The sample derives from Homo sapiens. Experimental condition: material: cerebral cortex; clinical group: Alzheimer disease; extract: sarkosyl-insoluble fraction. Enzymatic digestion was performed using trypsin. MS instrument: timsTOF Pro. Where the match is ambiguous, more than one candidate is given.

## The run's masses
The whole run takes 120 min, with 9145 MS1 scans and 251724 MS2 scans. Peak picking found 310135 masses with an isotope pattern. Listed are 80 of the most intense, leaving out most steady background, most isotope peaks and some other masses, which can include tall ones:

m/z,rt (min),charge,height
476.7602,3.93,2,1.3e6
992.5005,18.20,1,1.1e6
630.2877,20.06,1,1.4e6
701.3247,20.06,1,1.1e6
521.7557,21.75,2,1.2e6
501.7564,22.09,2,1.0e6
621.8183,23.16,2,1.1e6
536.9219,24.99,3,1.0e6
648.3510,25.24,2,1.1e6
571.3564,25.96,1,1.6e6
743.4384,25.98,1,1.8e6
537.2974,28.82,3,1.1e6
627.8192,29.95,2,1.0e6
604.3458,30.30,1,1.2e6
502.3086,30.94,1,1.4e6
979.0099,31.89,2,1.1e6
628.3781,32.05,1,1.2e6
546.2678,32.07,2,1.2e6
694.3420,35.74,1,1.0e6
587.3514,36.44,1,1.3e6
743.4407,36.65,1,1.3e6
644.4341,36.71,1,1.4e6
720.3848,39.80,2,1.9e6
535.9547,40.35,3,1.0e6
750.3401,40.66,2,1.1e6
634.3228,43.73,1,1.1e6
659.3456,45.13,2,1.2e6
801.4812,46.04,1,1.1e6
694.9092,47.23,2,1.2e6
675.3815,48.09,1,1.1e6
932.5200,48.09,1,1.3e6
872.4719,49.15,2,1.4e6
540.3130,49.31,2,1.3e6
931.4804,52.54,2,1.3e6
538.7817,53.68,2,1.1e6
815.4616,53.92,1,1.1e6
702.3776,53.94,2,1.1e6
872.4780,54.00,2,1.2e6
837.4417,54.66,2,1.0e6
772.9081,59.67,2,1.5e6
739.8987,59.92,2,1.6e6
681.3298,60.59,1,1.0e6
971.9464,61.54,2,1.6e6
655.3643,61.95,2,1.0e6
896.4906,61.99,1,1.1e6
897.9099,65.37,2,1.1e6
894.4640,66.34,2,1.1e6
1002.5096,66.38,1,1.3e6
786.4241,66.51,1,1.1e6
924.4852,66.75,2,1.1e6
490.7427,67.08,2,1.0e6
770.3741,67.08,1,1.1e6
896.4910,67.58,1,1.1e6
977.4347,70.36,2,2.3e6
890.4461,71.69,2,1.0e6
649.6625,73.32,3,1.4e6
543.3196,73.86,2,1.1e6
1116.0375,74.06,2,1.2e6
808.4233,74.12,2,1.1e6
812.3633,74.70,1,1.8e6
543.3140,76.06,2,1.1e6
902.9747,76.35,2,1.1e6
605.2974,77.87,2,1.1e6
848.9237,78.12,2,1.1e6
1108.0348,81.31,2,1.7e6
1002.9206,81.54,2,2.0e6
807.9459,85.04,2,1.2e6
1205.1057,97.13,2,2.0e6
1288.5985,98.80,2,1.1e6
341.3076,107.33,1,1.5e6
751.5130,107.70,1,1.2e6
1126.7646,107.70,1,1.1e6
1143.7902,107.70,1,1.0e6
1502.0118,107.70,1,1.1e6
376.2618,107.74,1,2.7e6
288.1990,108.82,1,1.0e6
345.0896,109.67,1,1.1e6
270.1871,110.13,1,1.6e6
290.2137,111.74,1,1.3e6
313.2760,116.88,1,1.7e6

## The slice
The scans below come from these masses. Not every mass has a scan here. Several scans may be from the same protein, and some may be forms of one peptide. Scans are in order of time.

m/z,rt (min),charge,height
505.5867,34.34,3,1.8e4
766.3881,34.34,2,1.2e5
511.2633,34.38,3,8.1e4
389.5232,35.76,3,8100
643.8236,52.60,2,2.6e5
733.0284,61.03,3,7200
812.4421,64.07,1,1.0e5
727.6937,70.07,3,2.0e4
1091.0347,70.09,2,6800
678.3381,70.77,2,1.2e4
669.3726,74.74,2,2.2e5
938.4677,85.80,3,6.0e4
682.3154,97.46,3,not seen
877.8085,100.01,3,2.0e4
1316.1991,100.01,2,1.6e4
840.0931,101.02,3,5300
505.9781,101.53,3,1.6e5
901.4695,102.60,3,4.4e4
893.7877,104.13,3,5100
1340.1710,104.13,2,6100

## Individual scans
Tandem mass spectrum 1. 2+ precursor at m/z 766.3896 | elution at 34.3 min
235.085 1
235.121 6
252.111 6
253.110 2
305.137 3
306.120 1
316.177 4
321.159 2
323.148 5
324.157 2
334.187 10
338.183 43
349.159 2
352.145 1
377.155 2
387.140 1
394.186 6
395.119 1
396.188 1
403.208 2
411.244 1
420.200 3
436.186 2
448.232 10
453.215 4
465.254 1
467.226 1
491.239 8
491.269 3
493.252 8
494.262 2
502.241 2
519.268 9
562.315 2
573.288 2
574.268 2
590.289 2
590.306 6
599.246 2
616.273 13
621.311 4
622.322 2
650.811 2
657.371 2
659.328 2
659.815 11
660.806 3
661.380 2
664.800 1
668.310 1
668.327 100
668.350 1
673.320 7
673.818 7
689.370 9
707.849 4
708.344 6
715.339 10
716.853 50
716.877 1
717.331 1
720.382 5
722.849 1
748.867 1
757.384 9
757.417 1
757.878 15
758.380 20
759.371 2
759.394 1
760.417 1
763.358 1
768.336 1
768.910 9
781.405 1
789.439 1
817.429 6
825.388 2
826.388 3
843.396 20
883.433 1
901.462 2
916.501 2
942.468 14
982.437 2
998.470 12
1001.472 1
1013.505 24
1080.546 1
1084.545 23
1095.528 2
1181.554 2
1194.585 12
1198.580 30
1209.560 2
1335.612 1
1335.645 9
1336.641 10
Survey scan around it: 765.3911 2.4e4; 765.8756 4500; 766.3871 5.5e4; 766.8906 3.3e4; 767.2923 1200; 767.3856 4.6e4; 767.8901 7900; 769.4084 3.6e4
Marked peaks: y11++ at 668.327 | y12++ at 716.853 | y2+ at 338.183 | y10+ at 1198.580 | y8+ at 1013.505 | y9+ at 1084.545 | y6+ at 843.396 | parent-NH3++ 13C at 758.380 | parent-NH3++ at 757.878 | y7+ at 942.468 | y4+ at 616.273 | b11+ at 1194.585 | y11-NH3++ at 659.815 | b3+ at 334.187 | y5+ at 715.339 | y11+ 13C at 1336.641 | b4+ at 448.232 | b5+ at 519.268 | parent-H2O++ at 757.384 | b7+ at 689.370 | y11+ at 1335.645 | internal PHNAA at 491.239 | b6+ at 590.306 | internal HN at 252.111 | y12-NH3++ at 708.344 | b8+ at 817.429 | internal PH at 235.121 | internal HNAA at 394.186 | internal HNA at 323.148 | y3+ at 453.215 | b3-H2O+ at 316.177 | y12-H2O++ at 707.849 | internal PHNA at 420.200 | y2-NH3+ at 321.159 | b5-NH3+ at 502.241 | b9+ at 916.501 | y10-NH3+ at 1181.554 | y6-H2O+ at 825.388 | y4-NH3+ at 599.246 | y11-H2O++ at 659.328 | a7+ at 661.380 | y3-NH3+ at 436.186 | a8+ at 789.439
Suggested sequence: VPHNAAVQVYDYR, almost certain
Protein: Major vault protein (MVP, Q14764)

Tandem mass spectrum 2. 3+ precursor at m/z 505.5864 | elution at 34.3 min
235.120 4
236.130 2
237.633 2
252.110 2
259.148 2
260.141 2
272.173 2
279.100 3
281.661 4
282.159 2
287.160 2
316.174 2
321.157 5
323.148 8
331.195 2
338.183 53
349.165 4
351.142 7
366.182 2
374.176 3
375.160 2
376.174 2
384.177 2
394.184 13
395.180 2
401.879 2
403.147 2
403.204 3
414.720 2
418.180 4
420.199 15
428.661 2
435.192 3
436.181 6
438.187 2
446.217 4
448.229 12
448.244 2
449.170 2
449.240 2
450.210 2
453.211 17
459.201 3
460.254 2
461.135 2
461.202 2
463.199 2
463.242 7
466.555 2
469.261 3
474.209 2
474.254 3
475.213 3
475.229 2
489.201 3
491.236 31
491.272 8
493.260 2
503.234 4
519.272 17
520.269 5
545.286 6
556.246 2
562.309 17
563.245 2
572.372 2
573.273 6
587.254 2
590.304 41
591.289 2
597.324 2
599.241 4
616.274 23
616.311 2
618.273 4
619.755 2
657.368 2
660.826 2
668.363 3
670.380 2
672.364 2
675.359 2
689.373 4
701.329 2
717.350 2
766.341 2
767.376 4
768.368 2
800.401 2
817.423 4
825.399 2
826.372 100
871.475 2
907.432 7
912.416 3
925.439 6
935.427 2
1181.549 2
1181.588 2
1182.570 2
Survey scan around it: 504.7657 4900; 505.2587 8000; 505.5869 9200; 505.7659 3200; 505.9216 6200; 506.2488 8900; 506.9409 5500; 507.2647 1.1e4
Against scan 1, the neutral mass is about 17.03 Da lighter. Shared peaks include scan 1's b4+, b5+, b6+, b7+, y2+, y3+ and y4+. Shifted by that mass: that scan's b8+ to 800.401, y6+ to 826.372, y7+ to 925.439, y10+ to 1181.549.
Marked peaks: y6+ at 826.372 | y2+ at 338.183 | b6+ at 590.304 | internal PHNAA at 491.236 | y4+ at 616.274 | a6+ at 562.309 | y3+ at 453.211 | b5+ at 519.272 | internal PHNA at 420.199 | internal HNAA at 394.184 | b4+ at 448.229 | a5+ at 491.272 | internal HNA at 323.148 | y7-H2O+ at 907.432 | b6-NH3+ at 573.273 | y3-NH3+ at 436.181 | y7+ at 925.439 | y2-NH3+ at 321.157 | y5-H2O++ at 349.165 | b7+ at 689.373 | y4-NH3+ at 599.241 | internal PH at 235.120 | y3-H2O+ at 435.192 | internal Q(-17.03)VYD at 489.201 | internal YD at 279.100 | y10+ at 1181.549 | y10++ at 591.289 | internal HN at 252.110 | b5++ at 260.141 | b3-H2O+ at 316.174 | b8+ at 800.401
Suggested sequence: VPHNAAVQ(-17.03)VYDYR, more likely than not
Protein: Major vault protein (MVP, Q14764), if the peptide is right

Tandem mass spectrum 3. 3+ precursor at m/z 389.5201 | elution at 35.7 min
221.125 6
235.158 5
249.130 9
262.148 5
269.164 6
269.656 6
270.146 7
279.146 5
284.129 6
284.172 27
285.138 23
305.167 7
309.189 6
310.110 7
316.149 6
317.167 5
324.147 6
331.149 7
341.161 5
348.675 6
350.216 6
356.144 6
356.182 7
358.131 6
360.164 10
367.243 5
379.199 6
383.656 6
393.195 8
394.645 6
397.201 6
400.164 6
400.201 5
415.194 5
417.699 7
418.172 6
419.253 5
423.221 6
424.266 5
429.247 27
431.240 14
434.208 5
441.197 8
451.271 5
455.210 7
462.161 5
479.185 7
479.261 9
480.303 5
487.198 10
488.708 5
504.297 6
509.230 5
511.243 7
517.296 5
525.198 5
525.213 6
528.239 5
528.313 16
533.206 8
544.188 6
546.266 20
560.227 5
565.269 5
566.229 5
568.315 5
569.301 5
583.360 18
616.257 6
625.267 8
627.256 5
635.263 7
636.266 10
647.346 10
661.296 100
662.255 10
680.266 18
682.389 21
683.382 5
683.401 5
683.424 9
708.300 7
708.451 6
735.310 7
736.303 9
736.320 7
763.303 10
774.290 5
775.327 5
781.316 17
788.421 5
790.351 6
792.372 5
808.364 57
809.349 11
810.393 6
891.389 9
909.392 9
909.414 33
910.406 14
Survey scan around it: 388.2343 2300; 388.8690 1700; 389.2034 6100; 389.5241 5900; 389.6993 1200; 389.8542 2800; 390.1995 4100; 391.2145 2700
Marked peaks: y5+ at 661.296 | y6+ at 808.364 | y7+ at 909.414 | y2+ at 284.172 | y4+ at 546.266 | y3+ at 431.240 | y7-H2O+ at 891.389 | y7++ at 455.210 | y5++ at 331.149 | b7+ at 736.320 | y6-H2O+ at 790.351 | internal DFH at 400.164 | internal FDDF at 525.198
Suggested sequence: ASVTFDDFHK, almost certain
Protein: Major vault protein (MVP, Q14764)

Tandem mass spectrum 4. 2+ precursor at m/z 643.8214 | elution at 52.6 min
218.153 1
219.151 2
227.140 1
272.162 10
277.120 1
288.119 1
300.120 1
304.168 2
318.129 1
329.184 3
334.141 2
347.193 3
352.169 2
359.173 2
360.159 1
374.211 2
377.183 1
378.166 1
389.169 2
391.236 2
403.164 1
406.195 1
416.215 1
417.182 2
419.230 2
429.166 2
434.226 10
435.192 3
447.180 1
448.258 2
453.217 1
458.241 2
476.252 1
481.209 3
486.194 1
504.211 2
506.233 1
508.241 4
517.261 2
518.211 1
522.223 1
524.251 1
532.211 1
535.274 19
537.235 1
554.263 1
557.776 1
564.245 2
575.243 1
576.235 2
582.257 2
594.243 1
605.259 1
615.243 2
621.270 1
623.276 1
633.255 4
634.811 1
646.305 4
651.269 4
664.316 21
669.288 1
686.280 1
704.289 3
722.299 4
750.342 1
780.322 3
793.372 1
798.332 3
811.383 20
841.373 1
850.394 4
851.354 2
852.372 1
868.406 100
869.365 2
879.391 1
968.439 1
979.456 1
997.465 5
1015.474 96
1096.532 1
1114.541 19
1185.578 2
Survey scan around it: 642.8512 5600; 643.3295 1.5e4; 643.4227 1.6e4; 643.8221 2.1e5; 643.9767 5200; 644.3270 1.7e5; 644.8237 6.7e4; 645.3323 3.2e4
Marked peaks: y8+ at 868.406 | y9+ at 1015.474 | y6+ at 664.316 | y7+ at 811.383 | y10+ at 1114.541 | y5+ at 535.274 | b3+ at 272.162 | y4+ at 434.226 | y9-H2O+ at 997.465 | y6-H2O+ at 646.305 | y9++ at 508.241 | y8-H2O+ at 850.394 | internal FGFE at 481.209 | y3+ at 347.193 | y3-H2O+ at 329.184 | internal GFET at 435.192 | y11+ at 1185.578 | internal VFG at 304.168 | a4+ at 391.236 | a5+ at 448.258 | internal GFE at 334.141 | internal TSEA at 389.169 | internal FGF at 352.169 | y5-H2O+ at 517.261 | b5-H2O+ at 458.241 | b4+ at 419.230 | y2+ at 218.153 | b5+ at 476.252 | internal ETS-H2O at 300.120 | y10-H2O+ at 1096.532 | parent-H2O++ at 634.811 | y7-H2O+ at 793.372 | internal FET at 378.166 | y4-H2O+ at 416.215 | y10++ at 557.776 | internal ETS at 318.129 | y7++ at 406.195 | internal SEA at 288.119 | internal FE at 277.120
Suggested sequence: TAVFGFETSEAK, almost certain
Protein: Major vault protein (MVP, Q14764)

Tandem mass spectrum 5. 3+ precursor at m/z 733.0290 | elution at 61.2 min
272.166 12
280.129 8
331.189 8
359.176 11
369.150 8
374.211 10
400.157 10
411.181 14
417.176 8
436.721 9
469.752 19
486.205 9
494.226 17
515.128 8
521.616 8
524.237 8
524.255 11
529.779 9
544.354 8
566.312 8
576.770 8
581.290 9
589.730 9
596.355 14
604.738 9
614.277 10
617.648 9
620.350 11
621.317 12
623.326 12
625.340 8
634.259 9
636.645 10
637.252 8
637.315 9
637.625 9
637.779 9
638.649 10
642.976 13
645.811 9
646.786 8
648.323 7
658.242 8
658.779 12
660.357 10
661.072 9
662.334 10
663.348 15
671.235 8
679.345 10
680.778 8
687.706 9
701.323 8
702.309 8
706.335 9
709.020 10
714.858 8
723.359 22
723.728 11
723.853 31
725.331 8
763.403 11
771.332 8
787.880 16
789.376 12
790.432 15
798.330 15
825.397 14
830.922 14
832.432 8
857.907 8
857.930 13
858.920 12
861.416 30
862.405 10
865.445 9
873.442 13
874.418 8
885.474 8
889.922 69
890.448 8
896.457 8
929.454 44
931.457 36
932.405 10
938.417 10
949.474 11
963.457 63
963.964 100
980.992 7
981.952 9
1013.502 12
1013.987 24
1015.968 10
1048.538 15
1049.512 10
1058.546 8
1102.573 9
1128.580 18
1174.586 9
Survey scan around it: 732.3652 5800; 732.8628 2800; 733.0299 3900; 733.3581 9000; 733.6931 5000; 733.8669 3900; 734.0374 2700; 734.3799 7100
Marked peaks: b19++ 13C at 963.964 | y17++ at 889.922 | b19++ at 963.457 | y9+ at 929.454 | y16++ at 861.416 | y14++ at 723.359 | y11+ at 1128.580 | y15++ at 787.880 | y6-CH4SO+ at 596.355 | y17-CH4SO++ at 857.930 | b6+ at 623.326 | y6+ at 660.357 | y8++ at 436.721
Suggested sequence: TAVFGFETSEAKGPDGM(+15.99)ALPR, more likely than not; or TAVFGFETSEAKGPDGMALP(+15.99)R, less likely
Protein: Major vault protein (MVP, Q14764)

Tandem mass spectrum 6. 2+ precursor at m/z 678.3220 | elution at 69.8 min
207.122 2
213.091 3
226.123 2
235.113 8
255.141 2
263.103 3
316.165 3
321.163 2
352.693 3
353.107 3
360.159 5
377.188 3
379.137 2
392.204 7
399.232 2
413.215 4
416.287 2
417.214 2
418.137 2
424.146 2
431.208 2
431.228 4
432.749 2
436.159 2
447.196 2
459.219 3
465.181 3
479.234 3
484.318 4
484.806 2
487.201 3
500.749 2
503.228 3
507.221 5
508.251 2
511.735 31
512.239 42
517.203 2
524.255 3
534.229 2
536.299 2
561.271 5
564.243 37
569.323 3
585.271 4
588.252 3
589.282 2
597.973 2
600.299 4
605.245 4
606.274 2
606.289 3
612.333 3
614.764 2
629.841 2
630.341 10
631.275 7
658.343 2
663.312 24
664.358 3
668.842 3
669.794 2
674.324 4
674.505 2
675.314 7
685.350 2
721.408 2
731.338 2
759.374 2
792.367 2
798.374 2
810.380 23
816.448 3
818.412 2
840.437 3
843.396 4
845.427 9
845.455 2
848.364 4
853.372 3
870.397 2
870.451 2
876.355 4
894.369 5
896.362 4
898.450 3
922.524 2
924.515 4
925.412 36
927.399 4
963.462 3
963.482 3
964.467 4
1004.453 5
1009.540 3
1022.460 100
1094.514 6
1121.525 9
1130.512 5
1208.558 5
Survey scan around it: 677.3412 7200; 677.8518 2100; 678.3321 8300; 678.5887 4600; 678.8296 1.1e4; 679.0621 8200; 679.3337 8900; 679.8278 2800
Marked peaks: y9+ at 1022.460 | y5+ at 564.243 | y8+ at 925.412 | y9++ at 511.735 | y6+ at 663.312 | y7+ at 810.380 | y10+ at 1121.525 | b6-H2O+ at 675.314 | internal PDFVGD at 631.275 | y4+ at 507.221 | y11+ at 1208.558 | y10++ at 561.271 | y9-H2O+ at 1004.453 | b4-H2O+ at 413.215 | b4+ at 431.228 | internal DF at 263.103 | b3-H2O+ at 316.165 | y9-NH3++ at 503.228 | y7-H2O+ at 792.367 | parent-NH3++ at 669.794 | internal GDAC(+71.04) at 418.137 | y2+ at 321.163
Suggested sequence: FSVPDFVGDAC(+71.04)K, almost certain
Protein: Major vault protein (MVP, Q14764)

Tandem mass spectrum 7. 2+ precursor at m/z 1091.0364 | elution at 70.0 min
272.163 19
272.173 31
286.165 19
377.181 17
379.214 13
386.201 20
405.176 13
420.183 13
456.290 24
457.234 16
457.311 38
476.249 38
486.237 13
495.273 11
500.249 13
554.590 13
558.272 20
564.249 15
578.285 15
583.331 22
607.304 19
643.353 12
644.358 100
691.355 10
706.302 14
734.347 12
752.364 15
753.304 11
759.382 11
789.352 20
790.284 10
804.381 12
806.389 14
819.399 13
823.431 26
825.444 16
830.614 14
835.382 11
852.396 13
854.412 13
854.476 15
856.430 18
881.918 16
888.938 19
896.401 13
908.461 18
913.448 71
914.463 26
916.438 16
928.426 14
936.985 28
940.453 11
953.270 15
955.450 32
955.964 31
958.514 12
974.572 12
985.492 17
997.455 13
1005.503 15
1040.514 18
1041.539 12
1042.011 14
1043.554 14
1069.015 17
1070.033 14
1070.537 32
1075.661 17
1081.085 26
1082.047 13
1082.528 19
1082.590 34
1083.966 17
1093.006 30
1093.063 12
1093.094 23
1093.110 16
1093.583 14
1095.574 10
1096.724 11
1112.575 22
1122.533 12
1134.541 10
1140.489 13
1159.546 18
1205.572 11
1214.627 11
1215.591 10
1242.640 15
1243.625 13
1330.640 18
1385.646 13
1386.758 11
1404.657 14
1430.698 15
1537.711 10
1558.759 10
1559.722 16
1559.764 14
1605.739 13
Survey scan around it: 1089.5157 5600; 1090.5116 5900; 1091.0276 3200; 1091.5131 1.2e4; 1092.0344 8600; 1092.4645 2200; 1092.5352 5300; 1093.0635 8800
Relative to scan 4, this peptide measures about 894.43 Da heavier. Recurring here: scan 4's b3+ and b5+. Moved by the same mass: that scan's y2+ to 1112.575 (y11+ here), y6+ to 1558.759 (y15+ here).
Marked peaks: y6+ at 644.358 | y9+ at 913.448 | b5+ at 476.249 | b19++ at 955.450 | y2+ at 272.173 | y4+ at 456.290 | y11+ at 1112.575 | b16-NH3++ at 789.352 | internal EAKG at 386.201 | b3+ at 272.163 | parent-NH3++ at 1082.528 | y8+ at 856.430 | y20++ at 1040.514 | y17++ at 881.918 | b7+ at 752.364 | b14-H2O+ at 1404.657 | y15+ 13C at 1559.764 | parent-H2O++ at 1082.047 | b7-H2O+ at 734.347 | y10+ at 1041.539 | b9+ at 940.453 | b8-H2O+ at 835.382 | y7+ at 759.382 | y11-NH3+ at 1095.574 | y15+ at 1558.759 | b15+ at 1537.711
Suggested sequence: TAVFGFETSEAKGPDGMALPR, almost certain
Protein: Major vault protein (MVP, Q14764)

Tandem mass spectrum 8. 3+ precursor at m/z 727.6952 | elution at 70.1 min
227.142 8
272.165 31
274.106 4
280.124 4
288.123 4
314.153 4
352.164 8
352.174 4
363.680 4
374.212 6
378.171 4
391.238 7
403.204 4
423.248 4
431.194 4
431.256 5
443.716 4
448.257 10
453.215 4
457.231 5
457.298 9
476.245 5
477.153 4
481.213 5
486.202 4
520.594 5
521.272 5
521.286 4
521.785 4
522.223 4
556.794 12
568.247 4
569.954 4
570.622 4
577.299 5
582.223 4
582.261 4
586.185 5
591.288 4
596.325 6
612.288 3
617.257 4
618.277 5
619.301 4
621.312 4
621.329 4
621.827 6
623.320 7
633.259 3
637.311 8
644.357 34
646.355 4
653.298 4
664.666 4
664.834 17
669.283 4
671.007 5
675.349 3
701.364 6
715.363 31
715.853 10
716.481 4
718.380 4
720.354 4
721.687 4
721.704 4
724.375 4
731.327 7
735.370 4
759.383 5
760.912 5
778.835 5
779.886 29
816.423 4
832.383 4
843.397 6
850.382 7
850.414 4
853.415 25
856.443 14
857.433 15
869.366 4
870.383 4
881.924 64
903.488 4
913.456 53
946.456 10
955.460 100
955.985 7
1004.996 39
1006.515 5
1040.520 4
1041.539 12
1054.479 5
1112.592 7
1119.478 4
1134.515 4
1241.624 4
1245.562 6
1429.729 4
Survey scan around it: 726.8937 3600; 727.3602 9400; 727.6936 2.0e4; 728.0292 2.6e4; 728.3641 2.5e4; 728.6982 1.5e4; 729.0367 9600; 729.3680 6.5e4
The same neutral mass as scan 7, in a different charge state and at about the same time. The peaks in common include scan 7's y6+, y7+, y8+, y9+, y10+, y11+, y17++ and y20++.
Marked peaks: b19++ at 955.460 | y17++ at 881.924 | y9+ at 913.456 | y19++ at 1004.996 | y6+ at 644.357 | y14++ at 715.363 | b3+ at 272.165 | y15++ at 779.886 | b8+ at 853.415 | y13++ at 664.834 | y8+ at 856.443 | y10+ at 1041.539 | y11++ at 556.794 | b19-H2O++ at 946.456 | a5+ at 448.257 | y18+++ at 637.311 | internal FGF at 352.164 | y11+ at 1112.592 | b6+ at 623.320 | b5+ at 476.245 | y9++ at 457.231 | y7+ at 759.383 | y12++ at 621.312 | y10++ 13C at 521.785 | y14+ at 1429.729 | parent-H2O+++ at 721.687 | y12+ at 1241.624 | y20++ at 1040.520 | y10++ at 521.286
Suggested sequence: TAVFGFETSEAKGPDGMALPR, almost certain
Protein: Major vault protein (MVP, Q14764)

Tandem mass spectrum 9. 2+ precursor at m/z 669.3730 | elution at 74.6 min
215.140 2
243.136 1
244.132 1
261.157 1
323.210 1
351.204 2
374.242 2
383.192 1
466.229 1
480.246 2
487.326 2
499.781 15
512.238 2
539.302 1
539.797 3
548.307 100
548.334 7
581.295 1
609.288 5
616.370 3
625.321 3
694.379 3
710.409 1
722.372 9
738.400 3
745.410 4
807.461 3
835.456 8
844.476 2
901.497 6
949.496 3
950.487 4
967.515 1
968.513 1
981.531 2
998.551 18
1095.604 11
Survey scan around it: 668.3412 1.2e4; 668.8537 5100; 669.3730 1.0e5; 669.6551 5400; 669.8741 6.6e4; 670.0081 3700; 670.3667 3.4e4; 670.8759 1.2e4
Marked peaks: y10++ at 548.307 | y9+ at 998.551 | y9++ at 499.781 | y10+ at 1095.604 | b7+ at 722.372 | y8+ at 901.497 | internal PPGVEE at 609.288 | y6+ at 745.410 | a7+ at 694.379 | internal PGVEEL at 625.321 | y5+ at 616.370 | y10-NH3++ at 539.797 | a2+ at 215.140 | internal PPGVE at 480.246 | y9-NH3+ at 981.531 | y7+ at 844.476 | y4+ at 487.326 | y3+ at 374.242 | internal PGVEE at 512.238 | internal PPGV at 351.204 | y2+ at 261.157 | y2-NH3+ at 244.132 | y10-H2O++ at 539.302 | internal PGVE at 383.192 | b2+ at 243.136
Suggested sequence: ELPPGVEELLNK, almost certain
Protein: Major vault protein (MVP, Q14764)

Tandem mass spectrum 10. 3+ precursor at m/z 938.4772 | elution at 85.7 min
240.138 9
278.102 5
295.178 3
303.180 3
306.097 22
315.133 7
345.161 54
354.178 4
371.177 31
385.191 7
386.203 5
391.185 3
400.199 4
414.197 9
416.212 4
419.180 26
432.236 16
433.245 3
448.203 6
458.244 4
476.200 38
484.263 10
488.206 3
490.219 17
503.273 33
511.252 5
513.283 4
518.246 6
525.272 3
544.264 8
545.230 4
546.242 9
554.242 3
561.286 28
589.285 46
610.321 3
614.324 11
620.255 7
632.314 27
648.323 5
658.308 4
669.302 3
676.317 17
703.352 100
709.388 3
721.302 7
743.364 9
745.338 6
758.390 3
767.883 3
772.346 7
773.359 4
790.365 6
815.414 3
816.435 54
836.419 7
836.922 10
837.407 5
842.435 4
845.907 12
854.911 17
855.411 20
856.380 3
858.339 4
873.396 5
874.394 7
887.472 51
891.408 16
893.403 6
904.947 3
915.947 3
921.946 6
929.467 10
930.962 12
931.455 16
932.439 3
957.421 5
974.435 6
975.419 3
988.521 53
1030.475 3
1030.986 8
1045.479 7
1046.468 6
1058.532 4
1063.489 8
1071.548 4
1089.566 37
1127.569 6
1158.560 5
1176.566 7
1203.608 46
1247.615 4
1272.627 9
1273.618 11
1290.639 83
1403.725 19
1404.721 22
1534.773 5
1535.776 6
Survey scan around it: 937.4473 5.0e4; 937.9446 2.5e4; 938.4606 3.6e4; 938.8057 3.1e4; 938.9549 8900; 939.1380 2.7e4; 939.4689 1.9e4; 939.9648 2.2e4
Marked peaks: y5+ at 614.324 | y8+ at 929.467 | y6+ at 743.364 | b4+ at 414.197 | b3+ at 315.133 | a4+ at 386.203 | y7+ at 842.435 | y2+ at 303.180
Suggested sequence: DQAVFPQN(+0.98)GLVVSSVDVQSVEPVDQR, less likely; or DQAVFPQNGLVVSSVDVQSVEPVDQR via the M+1 peak, less likely
Protein: Major vault protein (MVP, Q14764), if the peptide is right

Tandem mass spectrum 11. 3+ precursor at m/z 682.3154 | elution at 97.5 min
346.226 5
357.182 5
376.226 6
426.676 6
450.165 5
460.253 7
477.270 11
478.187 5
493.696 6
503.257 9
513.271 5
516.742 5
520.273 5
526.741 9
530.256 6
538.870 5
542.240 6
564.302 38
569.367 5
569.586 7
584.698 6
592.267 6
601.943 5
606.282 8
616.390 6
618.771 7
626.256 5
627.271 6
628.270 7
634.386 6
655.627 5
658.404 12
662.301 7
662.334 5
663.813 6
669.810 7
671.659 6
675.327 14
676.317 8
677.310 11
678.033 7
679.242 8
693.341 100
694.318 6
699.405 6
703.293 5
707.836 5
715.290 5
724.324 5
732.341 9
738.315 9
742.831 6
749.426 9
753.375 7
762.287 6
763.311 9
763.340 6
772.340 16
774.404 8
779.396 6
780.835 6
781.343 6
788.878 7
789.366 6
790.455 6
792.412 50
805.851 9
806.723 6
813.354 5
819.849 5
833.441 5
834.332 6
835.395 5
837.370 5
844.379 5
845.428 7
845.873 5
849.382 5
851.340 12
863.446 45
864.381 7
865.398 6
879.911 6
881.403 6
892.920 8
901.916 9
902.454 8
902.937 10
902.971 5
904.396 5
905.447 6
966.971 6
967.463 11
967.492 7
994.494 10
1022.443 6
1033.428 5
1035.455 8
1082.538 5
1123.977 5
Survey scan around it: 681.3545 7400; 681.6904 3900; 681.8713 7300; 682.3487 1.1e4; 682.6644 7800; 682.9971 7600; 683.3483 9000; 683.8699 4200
Marked peaks: y7+ at 693.341 | y8+ at 792.412 | y9+ at 863.446 | y6+ at 564.302 | y15-NH3++ at 772.340 | y7-H2O+ at 675.327 | b7+ at 851.340 | y5+ at 477.270 | y10+ at 994.494 | y17++ at 901.916 | parent-H2O+++ at 676.317 | y17-H2O++ at 892.920 | y8-H2O+ at 774.404 | y9-H2O+ at 845.428 | y15++ 13C at 781.343 | y15++ at 780.835 | y4+ at 376.226 | b6-H2O+ at 762.287 | b9-H2O+ at 1033.428 | y14-H2O++ at 715.290
Suggested sequence: ELLELEALSMAVESTGTAK with an iron(III) ion in place of three protons (+52.911 Da); the site is not settled, highly likely
Protein: Major vault protein (MVP, Q14764)

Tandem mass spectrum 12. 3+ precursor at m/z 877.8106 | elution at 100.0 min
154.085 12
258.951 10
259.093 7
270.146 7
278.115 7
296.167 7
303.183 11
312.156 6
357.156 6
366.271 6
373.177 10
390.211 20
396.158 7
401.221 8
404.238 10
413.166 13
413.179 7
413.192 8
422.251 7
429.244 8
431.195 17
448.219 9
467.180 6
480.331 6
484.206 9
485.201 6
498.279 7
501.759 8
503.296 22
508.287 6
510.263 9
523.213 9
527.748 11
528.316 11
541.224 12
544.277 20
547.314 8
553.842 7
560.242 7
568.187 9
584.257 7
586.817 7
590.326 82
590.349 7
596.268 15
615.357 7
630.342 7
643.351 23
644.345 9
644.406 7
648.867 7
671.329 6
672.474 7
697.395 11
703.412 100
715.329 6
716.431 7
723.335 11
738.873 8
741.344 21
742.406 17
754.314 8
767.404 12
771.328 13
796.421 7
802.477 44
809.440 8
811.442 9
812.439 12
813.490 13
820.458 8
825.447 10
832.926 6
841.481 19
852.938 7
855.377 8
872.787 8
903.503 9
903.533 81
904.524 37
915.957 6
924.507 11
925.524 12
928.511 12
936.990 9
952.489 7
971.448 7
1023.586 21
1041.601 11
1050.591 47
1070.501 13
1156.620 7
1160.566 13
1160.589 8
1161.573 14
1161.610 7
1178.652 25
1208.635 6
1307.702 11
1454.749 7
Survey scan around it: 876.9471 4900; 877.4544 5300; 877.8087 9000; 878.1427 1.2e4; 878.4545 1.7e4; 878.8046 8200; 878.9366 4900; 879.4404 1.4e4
Marked peaks: y7+ at 703.412 | y6+ at 590.326 | y9+ at 903.533 | y10+ at 1050.591 | y8+ at 802.477 | y11+ at 1178.652 | y5+ at 503.296 | b10-H2O+ at 1023.586 | y4+ at 390.211 | b8+ at 841.481 | internal FGPE at 431.195 | b7+ at 742.406 | a8+ at 813.490 | internal GPEE at 413.166 | b9+ at 928.511 | y14++ at 767.404 | y3+ at 303.183 | b10+ at 1041.601 | y12+ at 1307.702 | y4-NH3+ at 373.177 | internal PEEQ at 484.206 | y18-NH3++ at 936.990 | internal VFGP at 401.221 | internal EE at 259.093 | y11-NH3+ at 1161.610 | y23-NH3++ at 1208.635
Suggested sequence: VVFGPELVSLGPEEQFTVLSLSAGR, almost certain
Protein: Major vault protein (MVP, Q14764)

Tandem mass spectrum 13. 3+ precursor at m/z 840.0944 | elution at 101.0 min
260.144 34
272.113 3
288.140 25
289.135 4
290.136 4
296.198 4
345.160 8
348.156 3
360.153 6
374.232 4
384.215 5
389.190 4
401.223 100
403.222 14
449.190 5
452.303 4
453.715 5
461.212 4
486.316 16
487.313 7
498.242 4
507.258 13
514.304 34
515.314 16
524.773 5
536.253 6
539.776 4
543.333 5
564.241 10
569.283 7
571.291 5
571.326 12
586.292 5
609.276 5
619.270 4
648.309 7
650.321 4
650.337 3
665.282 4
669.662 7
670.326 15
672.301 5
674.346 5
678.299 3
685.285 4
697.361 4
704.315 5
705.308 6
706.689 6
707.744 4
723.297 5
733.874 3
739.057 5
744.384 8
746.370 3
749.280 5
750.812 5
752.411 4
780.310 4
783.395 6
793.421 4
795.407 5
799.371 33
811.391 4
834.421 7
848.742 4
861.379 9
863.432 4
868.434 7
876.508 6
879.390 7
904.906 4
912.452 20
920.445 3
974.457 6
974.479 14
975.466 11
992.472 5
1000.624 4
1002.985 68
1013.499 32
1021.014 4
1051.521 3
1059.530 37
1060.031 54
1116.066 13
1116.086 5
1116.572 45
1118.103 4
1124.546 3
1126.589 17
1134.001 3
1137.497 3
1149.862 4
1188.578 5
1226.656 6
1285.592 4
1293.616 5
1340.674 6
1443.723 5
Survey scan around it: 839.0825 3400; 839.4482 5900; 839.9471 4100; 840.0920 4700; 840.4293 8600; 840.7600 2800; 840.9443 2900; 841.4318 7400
Marked peaks: b3+ at 401.223 | y18++ at 1002.985 | y19++ 13C at 1060.031 | y19++ at 1059.530 | b4+ at 514.304 | a2+ at 260.144 | y7+ at 799.371 | y9+ at 1013.499 | b2+ at 288.140 | y8+ at 912.452 | y10+ at 1126.589 | y6+ at 670.326 | y17++ at 974.479 | y9++ at 507.258 | y20++ at 1116.066 | b5+ at 571.326 | y20+++ at 744.384 | y5+ at 569.283 | parent-NH3+++ at 834.421 | y15++ at 868.434 | internal PDF at 360.153 | y19+++ at 706.689 | b7+ at 783.395 | y12+ at 1340.674 | b11+ at 1293.616 | a5+ at 543.333 | internal PDFFTD at 723.297 | y4+ at 498.242
Suggested sequence: C(+71.04)LLLGPDFFTDVITIETADHAR, almost certain
Protein: Major vault protein (MVP, Q14764)

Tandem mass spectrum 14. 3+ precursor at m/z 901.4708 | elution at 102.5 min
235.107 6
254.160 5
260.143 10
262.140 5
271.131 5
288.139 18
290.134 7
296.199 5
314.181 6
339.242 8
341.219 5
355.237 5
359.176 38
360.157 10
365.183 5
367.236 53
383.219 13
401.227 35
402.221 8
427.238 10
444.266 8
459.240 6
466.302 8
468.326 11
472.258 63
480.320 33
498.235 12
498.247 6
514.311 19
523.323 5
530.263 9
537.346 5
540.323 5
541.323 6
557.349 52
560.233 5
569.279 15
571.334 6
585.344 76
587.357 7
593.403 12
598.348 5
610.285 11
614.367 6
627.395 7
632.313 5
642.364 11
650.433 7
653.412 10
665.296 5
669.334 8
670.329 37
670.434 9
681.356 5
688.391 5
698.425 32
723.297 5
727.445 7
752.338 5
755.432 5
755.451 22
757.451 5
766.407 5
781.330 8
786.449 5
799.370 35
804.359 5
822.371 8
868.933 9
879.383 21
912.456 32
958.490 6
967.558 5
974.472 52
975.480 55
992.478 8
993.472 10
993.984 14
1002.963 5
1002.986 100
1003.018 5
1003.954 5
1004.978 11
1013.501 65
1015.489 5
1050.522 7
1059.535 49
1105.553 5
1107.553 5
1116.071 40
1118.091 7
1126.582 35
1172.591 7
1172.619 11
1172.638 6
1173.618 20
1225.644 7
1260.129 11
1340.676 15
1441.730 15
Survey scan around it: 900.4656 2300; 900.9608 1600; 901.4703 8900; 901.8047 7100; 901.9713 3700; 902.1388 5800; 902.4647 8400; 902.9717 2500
Against scan 13, this peptide measures about 184.13 Da heavier. Recurring here: that scan's y8+, y9+, y10+, y12+, y17++, y18++, y19++ and y20++. Shifted by that mass: scan 13's b2+ to 472.258 (b4+ here), b3+ to 585.344 (b5+ here), b4+ to 698.425 (b6+ here), b5+ to 755.451 (b7+ here).
Marked peaks: y18++ at 1002.986 | b5+ at 585.344 | y9+ at 1013.501 | b4+ at 472.258 | y17++ at 974.472 | a5+ at 557.349 | y19++ at 1059.535 | y20++ at 1116.071 | b3+ at 359.176 | y6+ at 670.329 | y10+ at 1126.582 | y7+ at 799.370 | b6+ at 698.425 | y8+ at 912.456 | b7+ at 755.451 | internal LC(+71.04) at 288.139 | y13+ at 1441.730 | y12+ at 1340.676 | y5+ at 569.279 | y18-H2O++ at 993.984 | y3+ at 383.219 | y21++ at 1172.619 | internal LC(+71.04)-CO at 260.143 | internal PDF at 360.157 | a6+ at 670.434 | a4+ at 444.266 | y11+ at 1225.644 | y19-H2O++ at 1050.522 | y4+ at 498.247 | internal PDFFTD at 723.297 | y20-NH3++ at 1107.553
Suggested sequence: ALC(+71.04)LLLGPDFFTDVITIETADHAR, almost certain
Protein: Major vault protein (MVP, Q14764)

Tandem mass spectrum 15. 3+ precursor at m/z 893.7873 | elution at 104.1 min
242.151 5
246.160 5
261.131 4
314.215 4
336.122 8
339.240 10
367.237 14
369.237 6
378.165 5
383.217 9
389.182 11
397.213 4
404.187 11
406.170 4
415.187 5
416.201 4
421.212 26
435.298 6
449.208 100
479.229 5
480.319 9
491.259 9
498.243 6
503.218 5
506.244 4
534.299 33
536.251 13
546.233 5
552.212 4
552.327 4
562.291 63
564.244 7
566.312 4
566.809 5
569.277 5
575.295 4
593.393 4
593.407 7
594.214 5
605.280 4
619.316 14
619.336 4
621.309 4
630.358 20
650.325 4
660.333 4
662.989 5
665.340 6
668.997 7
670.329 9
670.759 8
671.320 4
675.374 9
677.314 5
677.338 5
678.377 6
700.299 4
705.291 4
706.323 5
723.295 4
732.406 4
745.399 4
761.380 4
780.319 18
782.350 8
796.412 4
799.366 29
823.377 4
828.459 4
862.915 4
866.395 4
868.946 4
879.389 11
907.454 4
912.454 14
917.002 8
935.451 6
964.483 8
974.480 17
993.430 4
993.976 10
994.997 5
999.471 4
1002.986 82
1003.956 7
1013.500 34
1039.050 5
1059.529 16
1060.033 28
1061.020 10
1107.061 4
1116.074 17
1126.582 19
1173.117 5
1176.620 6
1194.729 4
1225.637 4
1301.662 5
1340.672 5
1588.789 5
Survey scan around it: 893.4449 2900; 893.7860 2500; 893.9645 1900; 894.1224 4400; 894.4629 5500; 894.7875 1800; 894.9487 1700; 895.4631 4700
Compared with scan 14, the neutral mass is about 23.05 Da lighter. The peaks in common include scan 14's y9+, y10+, y11+, y12+, y17++, y18++, y19++ and y20++. Shifted by that mass: that scan's b3+ to 336.122, b4+ to 449.208, b5+ to 562.291, b6+ to 675.374, b7+ to 732.406.
Marked peaks: b4+ at 449.208 | y18++ at 1002.986 | b5+ at 562.291 | y9+ at 1013.500 | a5+ at 534.299 | y7+ at 799.366 | y19++ 13C at 1060.033 | a4+ at 421.212 | y10+ at 1126.582 | y17++ at 974.480 | y20++ at 1116.074 | y19++ at 1059.529 | y8+ at 912.454 | y18-H2O++ at 993.976 | y3+ at 383.217 | b6+ at 675.374 | y6+ at 670.329 | b3+ at 336.122 | y7-NH3+ at 782.350 | y4+ at 498.243 | y2+ at 246.160 | y12+ at 1340.672 | y14+ at 1588.789 | y5+ at 569.277 | b7+ at 732.406 | y11+ at 1225.637 | y20-H2O++ at 1107.061 | internal PDFFTD at 723.295
Suggested sequence: ALC(+47.98)LLLGPDFFTDVITIETADHAR, highly likely
Protein: Major vault protein (MVP, Q14764)

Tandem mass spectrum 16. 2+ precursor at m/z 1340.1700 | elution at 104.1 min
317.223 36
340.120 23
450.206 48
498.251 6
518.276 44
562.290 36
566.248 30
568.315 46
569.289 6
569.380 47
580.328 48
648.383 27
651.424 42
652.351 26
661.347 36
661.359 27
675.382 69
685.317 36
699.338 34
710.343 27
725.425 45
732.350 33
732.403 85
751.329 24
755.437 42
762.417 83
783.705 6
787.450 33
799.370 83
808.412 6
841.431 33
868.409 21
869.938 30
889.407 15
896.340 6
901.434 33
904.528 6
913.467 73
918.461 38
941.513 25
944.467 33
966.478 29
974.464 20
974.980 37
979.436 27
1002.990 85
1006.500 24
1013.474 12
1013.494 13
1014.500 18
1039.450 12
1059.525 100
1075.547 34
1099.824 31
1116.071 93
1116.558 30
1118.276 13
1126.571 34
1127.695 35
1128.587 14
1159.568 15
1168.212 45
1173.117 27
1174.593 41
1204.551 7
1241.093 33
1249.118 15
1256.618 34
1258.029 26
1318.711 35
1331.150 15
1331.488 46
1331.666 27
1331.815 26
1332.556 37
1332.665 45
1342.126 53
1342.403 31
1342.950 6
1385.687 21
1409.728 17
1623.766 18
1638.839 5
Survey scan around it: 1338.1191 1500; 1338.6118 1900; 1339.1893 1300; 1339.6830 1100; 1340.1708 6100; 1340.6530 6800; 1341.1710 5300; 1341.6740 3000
Marked peaks: y19++ at 1059.525 | y20++ at 1116.071 | b7+ at 732.403 | y18++ at 1002.990 | y7+ at 799.370 | b6+ at 675.382 | b5+ at 562.290 | y10+ at 1126.571 | b9+ at 944.467 | parent-NH3++ at 1331.666 | y17++ at 974.464 | parent-H2O++ at 1331.150 | y9+ at 1013.494 | y4+ at 498.251 | y5+ at 569.289
Suggested sequence: ALC(+47.98)LLLGPDFFTDVITIETADHAR, less likely
Protein: Major vault protein (MVP, Q14764), if the peptide is right

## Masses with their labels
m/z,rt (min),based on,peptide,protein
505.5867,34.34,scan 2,VPHNAAVQ(-17.03)VYDYR (uncertain),"MVP, if the peptide is right"
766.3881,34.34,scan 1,VPHNAAVQVYDYR,MVP
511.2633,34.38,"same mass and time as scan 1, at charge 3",VPHNAAVQVYDYR,MVP
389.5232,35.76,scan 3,ASVTFDDFHK,MVP
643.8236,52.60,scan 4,TAVFGFETSEAK,MVP
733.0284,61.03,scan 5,TAVFGFETSEAKGPDGM(+15.99)ALPR (site uncertain),MVP
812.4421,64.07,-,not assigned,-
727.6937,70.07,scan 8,TAVFGFETSEAKGPDGMALPR,MVP
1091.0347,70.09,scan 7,TAVFGFETSEAKGPDGMALPR,MVP
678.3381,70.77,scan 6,FSVPDFVGDAC(+71.04)K,MVP
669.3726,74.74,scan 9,ELPPGVEELLNK,MVP
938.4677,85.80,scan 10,DQAVFPQN(+0.98)GLVVSSVDVQSVEPVDQR (only a guess),"MVP, if the peptide is right"
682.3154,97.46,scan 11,"ELLELEALSMAVESTGTAK, carrying an iron(III) ion in place of three protons (+52.911 Da) at an undetermined site",MVP
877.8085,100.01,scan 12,VVFGPELVSLGPEEQFTVLSLSAGR,MVP
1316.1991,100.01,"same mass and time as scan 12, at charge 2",VVFGPELVSLGPEEQFTVLSLSAGR,MVP
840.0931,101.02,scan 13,C(+71.04)LLLGPDFFTDVITIETADHAR,MVP
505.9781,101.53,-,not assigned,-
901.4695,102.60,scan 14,ALC(+71.04)LLLGPDFFTDVITIETADHAR,MVP
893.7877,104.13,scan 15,ALC(+47.98)LLLGPDFFTDVITIETADHAR,MVP
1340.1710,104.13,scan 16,ALC(+47.98)LLLGPDFFTDVITIETADHAR (only a guess),"MVP, if the peptide is right"

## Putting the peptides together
- Scans 1, 3, 4, 5, 6, 7, 8, 9, 11, 12, 13, 14 and 15: 10 peptides of Major vault protein (MVP, Q14764). These scans cover residues 418-429, 462-474, 480-504, 513-536, 562-573, 584-593, 601-621 and 705-723 of its 893 residues. Scans 2, 10 and 16 may belong here too.